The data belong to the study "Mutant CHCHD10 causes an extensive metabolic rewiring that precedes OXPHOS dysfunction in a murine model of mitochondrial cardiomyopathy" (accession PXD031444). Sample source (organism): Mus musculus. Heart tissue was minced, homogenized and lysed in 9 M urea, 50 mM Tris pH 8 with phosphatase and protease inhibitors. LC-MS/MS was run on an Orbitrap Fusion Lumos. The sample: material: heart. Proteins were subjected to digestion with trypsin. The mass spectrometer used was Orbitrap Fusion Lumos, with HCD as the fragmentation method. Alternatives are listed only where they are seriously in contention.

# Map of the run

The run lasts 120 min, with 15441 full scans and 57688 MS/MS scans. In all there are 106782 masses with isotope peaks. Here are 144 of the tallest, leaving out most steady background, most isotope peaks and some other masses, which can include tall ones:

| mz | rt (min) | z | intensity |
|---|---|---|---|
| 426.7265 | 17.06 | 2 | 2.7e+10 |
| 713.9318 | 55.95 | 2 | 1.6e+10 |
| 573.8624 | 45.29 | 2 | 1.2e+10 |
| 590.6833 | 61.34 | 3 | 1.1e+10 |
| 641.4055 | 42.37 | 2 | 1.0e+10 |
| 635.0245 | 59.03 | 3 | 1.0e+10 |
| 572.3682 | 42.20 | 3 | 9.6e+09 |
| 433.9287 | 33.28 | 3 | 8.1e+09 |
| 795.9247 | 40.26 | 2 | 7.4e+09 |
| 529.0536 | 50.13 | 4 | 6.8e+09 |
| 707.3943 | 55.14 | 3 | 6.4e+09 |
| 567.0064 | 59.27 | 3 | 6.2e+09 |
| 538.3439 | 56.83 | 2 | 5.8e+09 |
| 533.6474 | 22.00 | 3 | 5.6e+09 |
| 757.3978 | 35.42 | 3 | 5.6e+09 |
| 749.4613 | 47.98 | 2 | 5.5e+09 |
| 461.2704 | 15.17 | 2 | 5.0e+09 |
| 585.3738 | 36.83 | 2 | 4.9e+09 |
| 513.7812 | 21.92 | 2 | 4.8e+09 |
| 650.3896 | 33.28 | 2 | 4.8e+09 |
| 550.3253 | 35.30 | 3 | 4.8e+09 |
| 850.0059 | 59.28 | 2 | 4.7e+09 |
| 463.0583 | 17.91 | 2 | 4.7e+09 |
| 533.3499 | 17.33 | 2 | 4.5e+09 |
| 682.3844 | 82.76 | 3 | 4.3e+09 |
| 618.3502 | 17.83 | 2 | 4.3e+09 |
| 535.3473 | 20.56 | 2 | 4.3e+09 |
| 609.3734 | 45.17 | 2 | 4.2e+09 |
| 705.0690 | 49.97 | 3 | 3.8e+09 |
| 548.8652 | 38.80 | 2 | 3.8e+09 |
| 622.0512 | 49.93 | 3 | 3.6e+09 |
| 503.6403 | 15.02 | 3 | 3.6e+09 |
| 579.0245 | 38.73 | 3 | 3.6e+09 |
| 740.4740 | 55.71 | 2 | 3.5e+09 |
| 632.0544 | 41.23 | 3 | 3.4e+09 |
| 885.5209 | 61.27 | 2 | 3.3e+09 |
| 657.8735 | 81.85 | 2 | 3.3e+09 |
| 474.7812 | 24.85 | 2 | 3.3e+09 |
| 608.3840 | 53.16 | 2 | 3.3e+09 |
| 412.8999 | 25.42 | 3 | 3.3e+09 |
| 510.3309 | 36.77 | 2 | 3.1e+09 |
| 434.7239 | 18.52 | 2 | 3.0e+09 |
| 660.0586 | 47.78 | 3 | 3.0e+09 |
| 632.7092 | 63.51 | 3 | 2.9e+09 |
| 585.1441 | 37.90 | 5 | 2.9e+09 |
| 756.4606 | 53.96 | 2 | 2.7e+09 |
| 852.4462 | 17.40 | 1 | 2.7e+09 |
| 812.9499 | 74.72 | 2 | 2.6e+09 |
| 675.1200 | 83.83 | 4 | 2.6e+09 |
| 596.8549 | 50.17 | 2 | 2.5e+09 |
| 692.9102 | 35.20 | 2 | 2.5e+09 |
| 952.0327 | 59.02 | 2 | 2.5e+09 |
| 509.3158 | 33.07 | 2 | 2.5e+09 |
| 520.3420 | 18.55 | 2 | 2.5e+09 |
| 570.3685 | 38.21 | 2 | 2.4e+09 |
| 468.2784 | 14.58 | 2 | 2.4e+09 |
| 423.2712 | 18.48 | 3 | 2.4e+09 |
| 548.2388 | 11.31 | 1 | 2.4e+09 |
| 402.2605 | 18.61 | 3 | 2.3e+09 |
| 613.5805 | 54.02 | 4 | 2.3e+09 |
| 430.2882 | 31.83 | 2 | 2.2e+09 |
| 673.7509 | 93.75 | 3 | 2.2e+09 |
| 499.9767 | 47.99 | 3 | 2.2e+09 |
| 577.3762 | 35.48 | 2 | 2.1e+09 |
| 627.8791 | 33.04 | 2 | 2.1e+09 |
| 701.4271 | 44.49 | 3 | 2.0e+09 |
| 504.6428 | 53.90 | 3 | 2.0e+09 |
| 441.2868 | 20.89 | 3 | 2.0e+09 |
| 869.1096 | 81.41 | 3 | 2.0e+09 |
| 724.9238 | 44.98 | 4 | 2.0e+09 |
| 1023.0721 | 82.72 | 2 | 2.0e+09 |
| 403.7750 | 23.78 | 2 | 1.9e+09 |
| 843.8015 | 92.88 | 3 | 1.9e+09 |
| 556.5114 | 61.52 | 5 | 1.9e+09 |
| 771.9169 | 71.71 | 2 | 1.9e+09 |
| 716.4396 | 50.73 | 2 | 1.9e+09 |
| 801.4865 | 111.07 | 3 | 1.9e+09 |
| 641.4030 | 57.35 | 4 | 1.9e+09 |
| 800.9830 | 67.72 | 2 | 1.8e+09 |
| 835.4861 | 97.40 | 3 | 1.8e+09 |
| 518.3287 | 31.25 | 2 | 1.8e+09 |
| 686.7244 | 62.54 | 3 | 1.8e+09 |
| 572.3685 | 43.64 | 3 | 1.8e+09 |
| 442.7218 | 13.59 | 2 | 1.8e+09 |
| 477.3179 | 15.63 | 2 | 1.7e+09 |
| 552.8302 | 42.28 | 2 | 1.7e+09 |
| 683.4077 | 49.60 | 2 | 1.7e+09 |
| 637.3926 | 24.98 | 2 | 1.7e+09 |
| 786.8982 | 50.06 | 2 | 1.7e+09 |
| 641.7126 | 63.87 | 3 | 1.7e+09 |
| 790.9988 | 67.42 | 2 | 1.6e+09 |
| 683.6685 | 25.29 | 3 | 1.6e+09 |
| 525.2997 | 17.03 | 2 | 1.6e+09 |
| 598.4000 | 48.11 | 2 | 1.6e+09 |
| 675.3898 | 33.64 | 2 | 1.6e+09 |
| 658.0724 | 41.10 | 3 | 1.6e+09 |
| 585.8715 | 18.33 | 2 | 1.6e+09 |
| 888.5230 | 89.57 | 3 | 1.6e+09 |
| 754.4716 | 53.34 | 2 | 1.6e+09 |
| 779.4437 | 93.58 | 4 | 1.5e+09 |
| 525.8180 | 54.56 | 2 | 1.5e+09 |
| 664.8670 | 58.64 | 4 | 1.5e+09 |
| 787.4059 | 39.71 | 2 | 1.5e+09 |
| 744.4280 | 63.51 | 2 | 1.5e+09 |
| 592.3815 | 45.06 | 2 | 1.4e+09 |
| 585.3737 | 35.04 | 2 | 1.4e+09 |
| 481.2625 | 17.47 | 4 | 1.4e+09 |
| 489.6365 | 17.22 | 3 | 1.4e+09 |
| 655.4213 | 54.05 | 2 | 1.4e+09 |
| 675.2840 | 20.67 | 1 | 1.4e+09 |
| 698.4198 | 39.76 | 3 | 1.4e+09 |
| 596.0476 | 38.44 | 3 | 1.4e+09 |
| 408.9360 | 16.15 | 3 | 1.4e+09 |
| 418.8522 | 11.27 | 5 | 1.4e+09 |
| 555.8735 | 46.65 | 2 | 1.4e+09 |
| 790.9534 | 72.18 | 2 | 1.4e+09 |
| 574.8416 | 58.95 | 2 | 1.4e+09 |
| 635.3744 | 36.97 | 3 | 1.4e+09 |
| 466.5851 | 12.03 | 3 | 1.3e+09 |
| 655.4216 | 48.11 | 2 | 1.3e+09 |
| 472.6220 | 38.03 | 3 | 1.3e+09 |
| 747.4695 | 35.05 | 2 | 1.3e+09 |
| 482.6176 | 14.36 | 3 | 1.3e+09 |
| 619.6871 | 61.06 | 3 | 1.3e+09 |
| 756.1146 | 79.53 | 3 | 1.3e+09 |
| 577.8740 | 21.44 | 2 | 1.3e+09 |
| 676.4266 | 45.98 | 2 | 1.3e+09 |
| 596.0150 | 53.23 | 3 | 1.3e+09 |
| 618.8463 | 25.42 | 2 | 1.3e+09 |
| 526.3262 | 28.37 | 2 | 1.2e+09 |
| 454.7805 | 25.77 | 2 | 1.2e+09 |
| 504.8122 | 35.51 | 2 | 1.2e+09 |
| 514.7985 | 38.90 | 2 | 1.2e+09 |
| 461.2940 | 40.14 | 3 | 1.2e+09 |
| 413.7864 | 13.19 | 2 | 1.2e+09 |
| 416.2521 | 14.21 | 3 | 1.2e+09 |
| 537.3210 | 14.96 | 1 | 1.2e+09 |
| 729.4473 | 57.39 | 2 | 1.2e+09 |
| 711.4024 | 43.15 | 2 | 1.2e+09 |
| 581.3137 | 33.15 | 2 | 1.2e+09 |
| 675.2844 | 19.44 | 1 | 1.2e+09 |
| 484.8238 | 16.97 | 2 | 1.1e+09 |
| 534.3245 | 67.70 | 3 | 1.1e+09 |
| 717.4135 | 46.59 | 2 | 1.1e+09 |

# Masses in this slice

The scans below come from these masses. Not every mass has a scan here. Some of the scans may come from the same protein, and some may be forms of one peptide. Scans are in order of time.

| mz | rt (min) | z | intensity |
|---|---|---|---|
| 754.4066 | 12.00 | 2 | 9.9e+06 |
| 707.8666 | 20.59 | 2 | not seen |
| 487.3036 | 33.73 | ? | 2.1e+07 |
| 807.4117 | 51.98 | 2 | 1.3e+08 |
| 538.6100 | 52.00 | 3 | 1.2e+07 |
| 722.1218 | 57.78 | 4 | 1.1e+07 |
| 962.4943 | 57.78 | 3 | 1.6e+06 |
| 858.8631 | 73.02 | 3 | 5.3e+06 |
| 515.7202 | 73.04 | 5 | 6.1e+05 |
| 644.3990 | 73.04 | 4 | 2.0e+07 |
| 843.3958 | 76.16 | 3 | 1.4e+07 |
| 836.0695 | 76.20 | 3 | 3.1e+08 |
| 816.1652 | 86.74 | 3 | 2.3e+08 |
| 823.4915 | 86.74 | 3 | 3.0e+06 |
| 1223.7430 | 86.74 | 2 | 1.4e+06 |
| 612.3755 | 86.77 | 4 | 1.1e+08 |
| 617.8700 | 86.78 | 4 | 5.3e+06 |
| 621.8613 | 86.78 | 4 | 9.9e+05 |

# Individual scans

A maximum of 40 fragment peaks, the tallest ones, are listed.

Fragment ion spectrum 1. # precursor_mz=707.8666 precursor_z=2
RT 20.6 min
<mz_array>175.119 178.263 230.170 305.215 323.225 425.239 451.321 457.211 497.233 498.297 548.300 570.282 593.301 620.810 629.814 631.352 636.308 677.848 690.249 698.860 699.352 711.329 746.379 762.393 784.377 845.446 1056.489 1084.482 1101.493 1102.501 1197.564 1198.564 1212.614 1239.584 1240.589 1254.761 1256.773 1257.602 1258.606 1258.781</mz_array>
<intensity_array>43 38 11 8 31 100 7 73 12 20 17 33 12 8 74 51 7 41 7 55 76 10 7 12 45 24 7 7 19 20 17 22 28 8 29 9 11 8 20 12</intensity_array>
Annotated peaks: 175.119: y1 | 631.352: y6 | 746.379: y7 | 845.446: y8 | 570.282: b2 | 784.377: b4 | 1056.489: b7 | 698.860: parent-H2O^2 | 699.352: parent-NH3^2 | 305.215: tag ion
Proposed peptide: (tmtpro)-QDVDNASLAR with a sodium ion in place of a proton (+21.982 Da) (unlocalised)
Est. probability: 90%
Source protein: Vimentin (Vim, P20152)

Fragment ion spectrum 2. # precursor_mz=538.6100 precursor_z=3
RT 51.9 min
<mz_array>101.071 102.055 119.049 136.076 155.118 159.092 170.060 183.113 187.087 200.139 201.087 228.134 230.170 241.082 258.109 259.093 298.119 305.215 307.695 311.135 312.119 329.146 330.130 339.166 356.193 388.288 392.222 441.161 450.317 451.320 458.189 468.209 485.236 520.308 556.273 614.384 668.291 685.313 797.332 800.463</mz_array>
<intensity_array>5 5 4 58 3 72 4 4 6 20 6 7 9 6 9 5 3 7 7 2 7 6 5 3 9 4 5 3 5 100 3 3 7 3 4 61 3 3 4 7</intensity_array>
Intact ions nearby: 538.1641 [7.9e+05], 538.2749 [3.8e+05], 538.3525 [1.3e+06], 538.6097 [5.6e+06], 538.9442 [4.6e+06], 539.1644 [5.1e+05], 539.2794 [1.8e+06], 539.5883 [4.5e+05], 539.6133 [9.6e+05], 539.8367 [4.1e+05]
Annotated peaks: 451.320: y1 | 614.384: y2 | 307.695: y2^2 | 800.463: y3 | 228.134: b2 | 356.193: b3 | 485.236: b4 | 556.273: b5 | 685.313: b6 | 392.222: y3-NH3^2 | 339.166: b3-NH3 | 468.209: b4-NH3 | 668.291: b6-NH3 | 797.332: b7-NH3 | 200.139: a2 | 201.087: int EA | 241.082: int EE-H2O | 258.109: int QE | 259.093: int EE | 311.135: int QEA-H2O | 312.119: int EAE-H2O | 329.146: int QEA | 330.130: int EAE | 458.189: int QEAE | 101.071: imm Q | 102.055: imm E | 136.076: imm Y | 159.092: imm W | 305.215: tag ion
Proposed peptide: NLQEAEEWYK(tmtpro)
Est. probability: 99%
Source protein: Vimentin (Vim, P20152) (or a close relative)

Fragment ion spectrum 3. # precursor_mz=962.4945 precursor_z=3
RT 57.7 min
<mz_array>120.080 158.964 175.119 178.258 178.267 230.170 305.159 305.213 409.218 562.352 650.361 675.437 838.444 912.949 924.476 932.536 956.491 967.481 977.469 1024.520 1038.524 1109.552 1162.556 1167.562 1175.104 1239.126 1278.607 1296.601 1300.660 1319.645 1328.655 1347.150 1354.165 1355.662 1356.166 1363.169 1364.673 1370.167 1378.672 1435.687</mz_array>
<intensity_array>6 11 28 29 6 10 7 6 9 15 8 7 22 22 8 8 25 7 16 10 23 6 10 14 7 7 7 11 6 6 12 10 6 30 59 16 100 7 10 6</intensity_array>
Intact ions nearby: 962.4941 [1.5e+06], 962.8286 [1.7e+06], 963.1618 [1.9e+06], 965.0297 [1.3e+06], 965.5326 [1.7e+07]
Annotated peaks: 175.119: y1 | 409.218: y3 | 650.361: y5 | 838.444: y7 | 967.481: y8 | 1038.524: y9 | 1167.562: y10 | 1296.601: y11 | 912.949: y15^2 | 977.469: y16^2 | 1162.556: y19^2 | 562.352: b2 | 675.437: b3 | 932.536: b5 | 924.476: b12^2 | 1024.520: b14^2 | 1175.104: b17^2 | 1239.126: b18^2 | 1356.166: b20^2 | 305.159: y2-NH3 | 1278.607: y11-H2O | 1435.687: y12-NH3 | 1109.552: b16-H2O^2 | 956.491: parent-H2O^3 | 120.080: imm F | 305.213: tag ion
Proposed peptide: EK(tmtpro)LQEEMLQREEAESTLQSFR
Est. probability: 98%
Source protein: Vimentin (Vim, P20152)

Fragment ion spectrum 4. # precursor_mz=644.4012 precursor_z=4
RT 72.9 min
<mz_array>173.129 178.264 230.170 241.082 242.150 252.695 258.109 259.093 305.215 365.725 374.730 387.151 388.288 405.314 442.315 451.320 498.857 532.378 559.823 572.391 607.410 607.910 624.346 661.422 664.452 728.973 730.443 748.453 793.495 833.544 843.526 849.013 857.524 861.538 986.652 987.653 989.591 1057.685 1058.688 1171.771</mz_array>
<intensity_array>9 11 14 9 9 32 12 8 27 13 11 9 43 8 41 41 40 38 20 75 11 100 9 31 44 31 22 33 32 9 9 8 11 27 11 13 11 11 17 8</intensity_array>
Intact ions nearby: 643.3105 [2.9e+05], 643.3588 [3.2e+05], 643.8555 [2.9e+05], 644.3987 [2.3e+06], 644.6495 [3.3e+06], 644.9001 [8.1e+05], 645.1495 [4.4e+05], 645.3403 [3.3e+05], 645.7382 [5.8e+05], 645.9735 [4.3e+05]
Annotated peaks: 451.320: y1 | 442.315: y2^2 | 498.857: y3^2 | 572.391: y4^2 | 607.910: y5^2 | 664.452: y6^2 | 728.973: y7^2 | 793.495: y8^2 | 857.524: y9^2 | 532.378: b2 | 661.422: b3 | 748.453: b4 | 374.730: b4^2 | 861.538: b5 | 989.591: b6 | 559.823: b7^2 | 624.346: b8^2 | 849.013: y9-NH3^2 | 730.443: b4-H2O | 365.725: b4-H2O^2 | 843.526: b5-H2O | 405.314: a1 | 833.544: a5 | 241.082: int EE-H2O | 242.150: int LQ | 258.109: int QE | 259.093: int EE | 387.151: int QEE | 305.215: tag ion
Proposed peptide: K(tmtpro)VESLQEEIAFLK(tmtpro)K(tmtpro)
Est. probability: 99%
Source protein: Vimentin (Vim, P20152)

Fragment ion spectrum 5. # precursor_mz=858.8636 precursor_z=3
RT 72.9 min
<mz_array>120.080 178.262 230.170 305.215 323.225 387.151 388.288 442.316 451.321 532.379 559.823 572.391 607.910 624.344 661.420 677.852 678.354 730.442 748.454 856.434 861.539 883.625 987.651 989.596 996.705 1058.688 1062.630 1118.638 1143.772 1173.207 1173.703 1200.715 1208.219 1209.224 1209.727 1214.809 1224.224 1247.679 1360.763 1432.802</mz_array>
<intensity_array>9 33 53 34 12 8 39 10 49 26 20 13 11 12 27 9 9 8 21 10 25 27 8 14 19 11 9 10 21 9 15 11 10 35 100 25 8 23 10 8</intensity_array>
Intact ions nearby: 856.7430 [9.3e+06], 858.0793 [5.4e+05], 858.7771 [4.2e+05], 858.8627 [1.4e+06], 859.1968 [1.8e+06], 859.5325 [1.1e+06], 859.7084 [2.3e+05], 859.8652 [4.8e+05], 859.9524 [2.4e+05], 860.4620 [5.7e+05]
Same neutral mass as scan 4, at another charge and at about the same time. Recurring here: scan 4's b5, b6, b7^2, b8^2, y1, y2^2, y4^2 and y5^2.
Annotated peaks: 451.321: y1 | 883.625: y2 | 442.316: y2^2 | 996.705: y3 | 1143.772: y4 | 572.391: y4^2 | 1214.809: y5 | 607.910: y5^2 | 532.379: b2 | 661.420: b3 | 748.454: b4 | 861.539: b5 | 989.596: b6 | 1118.638: b7 | 559.823: b7^2 | 1247.679: b8 | 624.344: b8^2 | 1360.763: b9 | 1062.630: b13^2 | 730.442: b4-H2O | 387.151: int QEE | 120.080: imm F | 305.215: tag ion
Proposed peptide: K(tmtpro)VESLQEEIAFLK(tmtpro)K(tmtpro)
Est. probability: 85%
Close rivals: (tmtpro)-KVESLQEEIAFLK(tmtpro)K(tmtpro) (10%)
Source protein: Vimentin (Vim, P20152)

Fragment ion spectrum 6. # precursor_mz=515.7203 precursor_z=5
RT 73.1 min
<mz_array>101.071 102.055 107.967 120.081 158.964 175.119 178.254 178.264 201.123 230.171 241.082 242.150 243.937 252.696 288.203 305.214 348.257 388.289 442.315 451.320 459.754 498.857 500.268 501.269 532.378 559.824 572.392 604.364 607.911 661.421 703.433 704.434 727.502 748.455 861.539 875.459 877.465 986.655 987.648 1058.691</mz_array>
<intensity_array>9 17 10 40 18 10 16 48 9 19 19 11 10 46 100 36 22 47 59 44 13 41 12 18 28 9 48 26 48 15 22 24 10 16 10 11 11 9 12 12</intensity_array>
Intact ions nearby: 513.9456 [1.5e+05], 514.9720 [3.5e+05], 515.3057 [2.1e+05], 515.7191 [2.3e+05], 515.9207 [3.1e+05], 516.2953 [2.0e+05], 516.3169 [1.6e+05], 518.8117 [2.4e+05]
Same neutral mass as scan 5, in a different charge state and at about the same time. The peaks in common include scan 5's b3, b4, b5, b7^2, y1, y2^2, y4^2 and y5^2.
Annotated peaks: 451.320: y1 | 442.315: y2^2 | 498.857: y3^2 | 572.392: y4^2 | 607.911: y5^2 | 532.378: b2 | 661.421: b3 | 748.455: b4 | 861.539: b5 | 559.824: b7^2 | 101.071: imm Q | 102.055: imm E | 120.081: imm F | 305.214: tag ion
Proposed peptide: K(tmtpro)VESLQEEIAFLK(tmtpro)K(tmtpro)
Est. probability: 99%
Source protein: Vimentin (Vim, P20152)

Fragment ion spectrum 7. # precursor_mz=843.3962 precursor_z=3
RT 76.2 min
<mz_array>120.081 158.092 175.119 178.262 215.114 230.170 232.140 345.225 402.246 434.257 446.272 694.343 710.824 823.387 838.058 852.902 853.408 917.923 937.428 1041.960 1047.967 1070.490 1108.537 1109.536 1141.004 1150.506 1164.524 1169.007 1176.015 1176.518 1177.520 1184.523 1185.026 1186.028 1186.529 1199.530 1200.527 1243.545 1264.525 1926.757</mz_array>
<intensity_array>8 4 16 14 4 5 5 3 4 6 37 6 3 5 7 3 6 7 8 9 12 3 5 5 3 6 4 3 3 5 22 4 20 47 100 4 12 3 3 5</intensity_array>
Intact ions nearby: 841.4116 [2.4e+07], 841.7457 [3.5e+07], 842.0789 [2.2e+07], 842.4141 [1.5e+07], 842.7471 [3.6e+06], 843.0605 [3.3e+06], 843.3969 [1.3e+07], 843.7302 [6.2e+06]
Annotated peaks: 175.119: y1 | 232.140: y2 | 345.225: y3 | 446.272: y4 | 853.408: y7 | 1109.536: y10 | 917.923: y16^2 | 1047.967: y18^2 | 434.257: b1 | 694.343: b3 | 823.387: b4 | 937.428: b5 | 158.092: y1-NH3 | 215.114: y2-NH3 | 120.081: imm F
Proposed peptide: (tmtpro)-EMEENFALEAANYEDTIGR, carrying a sodium ion in place of a proton (+21.982 Da) at an undetermined site
Est. probability: 90%
Source protein: Vimentin (Vim, P20152) (or a close relative)

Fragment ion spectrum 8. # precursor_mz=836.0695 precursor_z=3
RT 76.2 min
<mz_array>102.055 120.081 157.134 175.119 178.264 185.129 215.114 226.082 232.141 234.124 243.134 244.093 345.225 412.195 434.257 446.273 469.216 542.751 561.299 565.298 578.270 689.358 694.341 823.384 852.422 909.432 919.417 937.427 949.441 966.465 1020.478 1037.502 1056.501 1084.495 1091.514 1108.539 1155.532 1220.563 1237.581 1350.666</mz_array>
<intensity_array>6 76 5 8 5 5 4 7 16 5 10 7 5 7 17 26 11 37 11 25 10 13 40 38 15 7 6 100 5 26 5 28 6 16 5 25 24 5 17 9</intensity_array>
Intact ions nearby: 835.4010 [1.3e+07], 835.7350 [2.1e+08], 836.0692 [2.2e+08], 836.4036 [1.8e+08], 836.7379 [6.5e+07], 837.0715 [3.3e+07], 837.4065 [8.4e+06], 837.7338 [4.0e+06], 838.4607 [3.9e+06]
Annotated peaks: 175.119: y1 | 232.141: y2 | 345.225: y3 | 446.273: y4 | 561.299: y5 | 689.358: y6 | 852.422: y7 | 966.465: y8 | 1037.502: y9 | 1108.539: y10 | 1237.581: y11 | 1350.666: y12 | 434.257: b1 | 565.298: b2 | 694.341: b3 | 823.384: b4 | 937.427: b5 | 1084.495: b6 | 1155.532: b7 | 215.114: y2-NH3 | 949.441: y8-NH3 | 1020.478: y9-NH3 | 1091.514: y10-NH3 | 1220.563: y11-NH3 | 919.417: b5-H2O | 909.432: a5 | 1056.501: a6 | 157.134: int AL-CO | 185.129: int AL | 226.082: int EN-H2O | 243.134: int LE | 244.093: int EN | 102.055: imm E | 120.081: imm F
Proposed peptide: (tmtpro)-EMEENFALEAANYQDTIGR picked at isotope +1
Est. probability: 90%
Source protein: Vimentin (Vim, P20152)

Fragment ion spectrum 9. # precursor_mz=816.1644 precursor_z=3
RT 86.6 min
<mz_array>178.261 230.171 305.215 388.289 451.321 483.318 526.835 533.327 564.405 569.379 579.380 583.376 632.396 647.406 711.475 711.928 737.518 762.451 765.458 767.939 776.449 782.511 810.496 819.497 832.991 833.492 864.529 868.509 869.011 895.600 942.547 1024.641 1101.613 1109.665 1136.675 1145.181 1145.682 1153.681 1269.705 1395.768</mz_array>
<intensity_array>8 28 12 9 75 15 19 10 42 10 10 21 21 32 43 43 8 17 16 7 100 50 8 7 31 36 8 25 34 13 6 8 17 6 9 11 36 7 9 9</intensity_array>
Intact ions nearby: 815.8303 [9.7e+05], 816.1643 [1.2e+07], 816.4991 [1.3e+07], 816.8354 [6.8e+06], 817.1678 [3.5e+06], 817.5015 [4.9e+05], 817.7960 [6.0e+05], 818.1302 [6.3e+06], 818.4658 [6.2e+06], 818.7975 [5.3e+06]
Annotated peaks: 451.321: y1 | 564.405: y2 | 711.475: y3 | 782.511: y4 | 895.600: y5 | 1024.641: y6 | 1153.681: y7 | 737.518: b1 | 483.318: b3^2 | 526.835: b4^2 | 583.376: b5^2 | 647.406: b6^2 | 711.928: b7^2 | 776.449: b8^2 | 832.991: b9^2 | 868.509: b10^2 | 767.939: b8-NH3^2 | 810.496: parent-NH3^3 | 305.215: tag ion | 833.492: b9^2 isotope | 869.011: b10^2 isotope
Proposed peptide: (tmtpro)-K(tmtpro)VESLQEEIAFLK(tmtpro)
Est. probability: 99%
Source protein: Vimentin (Vim, P20152)

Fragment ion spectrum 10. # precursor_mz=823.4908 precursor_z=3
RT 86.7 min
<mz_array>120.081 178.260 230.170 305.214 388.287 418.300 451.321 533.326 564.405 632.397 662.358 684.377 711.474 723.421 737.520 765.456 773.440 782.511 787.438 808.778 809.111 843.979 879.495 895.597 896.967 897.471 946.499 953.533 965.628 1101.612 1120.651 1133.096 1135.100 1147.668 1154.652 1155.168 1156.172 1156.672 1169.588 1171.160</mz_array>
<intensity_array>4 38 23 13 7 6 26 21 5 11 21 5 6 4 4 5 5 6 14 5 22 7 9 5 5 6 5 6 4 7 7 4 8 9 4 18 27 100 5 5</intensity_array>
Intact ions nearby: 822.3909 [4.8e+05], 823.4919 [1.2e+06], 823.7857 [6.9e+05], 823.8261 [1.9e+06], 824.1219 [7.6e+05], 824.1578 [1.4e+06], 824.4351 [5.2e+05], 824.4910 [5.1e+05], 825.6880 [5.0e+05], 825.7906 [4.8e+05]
Against scan 9, this peptide measures about 21.98 Da heavier. Recurring here: scan 9's b1, y1, y2, y3, y4 and y5. Moved by the same mass, divided by the ion's charge: that scan's b8^2 to 787.438, b9^2 to 843.979, b10^2 to 879.495.
Annotated peaks: 451.321: y1 | 564.405: y2 | 711.474: y3 | 782.511: y4 | 895.597: y5 | 737.520: b1 | 965.628: b3 | 787.438: b8^2 | 843.979: b9^2 | 879.495: b10^2 | 120.081: imm F | 305.214: tag ion
Proposed peptide: (tmtpro)-K(tmtpro)VESLQEEIAFLK(tmtpro) plus a sodium ion in place of a proton (+21.982 Da), site not determined
Est. probability: 90%
Source protein: Vimentin (Vim, P20152)

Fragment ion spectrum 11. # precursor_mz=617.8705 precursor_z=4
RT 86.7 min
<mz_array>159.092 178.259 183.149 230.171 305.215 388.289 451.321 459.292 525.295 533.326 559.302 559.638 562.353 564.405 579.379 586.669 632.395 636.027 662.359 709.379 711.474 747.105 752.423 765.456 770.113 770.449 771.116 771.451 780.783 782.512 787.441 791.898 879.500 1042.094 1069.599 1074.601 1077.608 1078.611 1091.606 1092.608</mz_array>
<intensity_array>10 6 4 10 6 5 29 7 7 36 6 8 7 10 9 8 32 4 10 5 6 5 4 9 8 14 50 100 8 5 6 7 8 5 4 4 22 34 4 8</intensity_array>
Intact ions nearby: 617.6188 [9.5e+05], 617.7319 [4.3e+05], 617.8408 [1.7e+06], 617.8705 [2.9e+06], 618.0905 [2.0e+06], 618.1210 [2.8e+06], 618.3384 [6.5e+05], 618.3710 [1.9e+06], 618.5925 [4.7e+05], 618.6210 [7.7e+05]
Annotated peaks: 451.321: y1 | 564.405: y2 | 711.474: y3 | 782.512: y4 | 752.423: y10^2 | 787.441: b8^2 | 879.500: b10^2 | 305.215: tag ion
Proposed peptide: (tmtpro)-K(tmtpro)VESLQEEIAFLK(tmtpro), carrying a sodium ion in place of a proton (+21.982 Da) at an undetermined site
Est. probability: 40%
Close rivals: other (60%)
Source protein: Vimentin (Vim, P20152), if the peptide is right

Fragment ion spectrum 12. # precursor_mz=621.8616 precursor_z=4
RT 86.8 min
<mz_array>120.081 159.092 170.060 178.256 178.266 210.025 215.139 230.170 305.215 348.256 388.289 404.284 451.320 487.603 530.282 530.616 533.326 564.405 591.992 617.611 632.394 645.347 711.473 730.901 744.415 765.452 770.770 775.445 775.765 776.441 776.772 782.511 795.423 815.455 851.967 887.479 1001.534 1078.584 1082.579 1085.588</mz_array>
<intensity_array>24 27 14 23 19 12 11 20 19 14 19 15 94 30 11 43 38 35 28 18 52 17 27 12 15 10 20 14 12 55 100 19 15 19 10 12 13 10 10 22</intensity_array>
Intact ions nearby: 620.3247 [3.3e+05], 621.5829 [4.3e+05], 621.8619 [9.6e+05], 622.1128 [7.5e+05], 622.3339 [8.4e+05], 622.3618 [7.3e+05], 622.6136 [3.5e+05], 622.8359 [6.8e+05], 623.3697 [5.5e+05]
Annotated peaks: 451.320: y1 | 564.405: y2 | 711.473: y3 | 782.511: y4 | 795.423: b8^2 | 851.967: b9^2 | 887.479: b10^2 | 617.611: parent-NH3^4 | 120.081: imm F | 305.215: tag ion
Proposed peptide: (tmtpro)-K(tmtpro)VESLQEEIAFLK(tmtpro), carrying a calcium ion in place of two protons (+37.947 Da) at an undetermined site
Est. probability: 40%
Close rivals: other (60%)
Source protein: Vimentin (Vim, P20152), if the peptide is right

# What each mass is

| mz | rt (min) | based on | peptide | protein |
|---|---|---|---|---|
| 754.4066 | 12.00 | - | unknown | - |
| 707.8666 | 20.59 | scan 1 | (tmtpro)-QDVDNASLAR and a sodium ion in place of a proton (+21.982 Da), position not fixed by the fragments | Vim |
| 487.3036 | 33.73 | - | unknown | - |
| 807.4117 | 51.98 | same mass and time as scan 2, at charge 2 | NLQEAEEWYK(tmtpro) | Vim (or a close relative) |
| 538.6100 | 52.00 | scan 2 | NLQEAEEWYK(tmtpro) | Vim (or a close relative) |
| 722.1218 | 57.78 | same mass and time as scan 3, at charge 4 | EK(tmtpro)LQEEMLQREEAESTLQSFR | Vim |
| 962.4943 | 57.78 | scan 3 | EK(tmtpro)LQEEMLQREEAESTLQSFR | Vim |
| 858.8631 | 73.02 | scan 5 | K(tmtpro)VESLQEEIAFLK(tmtpro)K(tmtpro) (site uncertain) | Vim |
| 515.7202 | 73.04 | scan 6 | K(tmtpro)VESLQEEIAFLK(tmtpro)K(tmtpro) | Vim |
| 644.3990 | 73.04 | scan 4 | K(tmtpro)VESLQEEIAFLK(tmtpro)K(tmtpro) | Vim |
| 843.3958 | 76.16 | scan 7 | (tmtpro)-EMEENFALEAANYEDTIGR with a sodium ion in place of a proton (+21.982 Da); the site is not settled | Vim (or a close relative) |
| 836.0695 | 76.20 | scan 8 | (tmtpro)-EMEENFALEAANYQDTIGR picked at isotope +1 | Vim |
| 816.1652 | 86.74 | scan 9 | (tmtpro)-K(tmtpro)VESLQEEIAFLK(tmtpro) | Vim |
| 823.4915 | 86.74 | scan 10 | (tmtpro)-K(tmtpro)VESLQEEIAFLK(tmtpro), carrying a sodium ion in place of a proton (+21.982 Da) at an undetermined site | Vim |
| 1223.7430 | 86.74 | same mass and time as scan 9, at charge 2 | (tmtpro)-K(tmtpro)VESLQEEIAFLK(tmtpro) | Vim |
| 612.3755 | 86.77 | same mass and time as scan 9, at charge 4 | (tmtpro)-K(tmtpro)VESLQEEIAFLK(tmtpro) | Vim |
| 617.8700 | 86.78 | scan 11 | (tmtpro)-K(tmtpro)VESLQEEIAFLK(tmtpro), carrying a sodium ion in place of a proton (+21.982 Da) at an undetermined site (only a guess) | Vim, if the peptide is right |
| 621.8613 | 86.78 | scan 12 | (tmtpro)-K(tmtpro)VESLQEEIAFLK(tmtpro) with a calcium ion in place of two protons (+37.947 Da) (unlocalised) (only a guess) | Vim, if the peptide is right |

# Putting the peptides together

- Scans 1, 2, 3, 4, 5, 6, 7, 8, 9 and 10: 7 peptides of Vimentin (Vim, P20152). These scans cover residues 187-217, 223-236, 283-292 and 346-364 of its 466 residues. 2 of the peptides could also come from a close relative. Scans 11 and 12 may belong here too.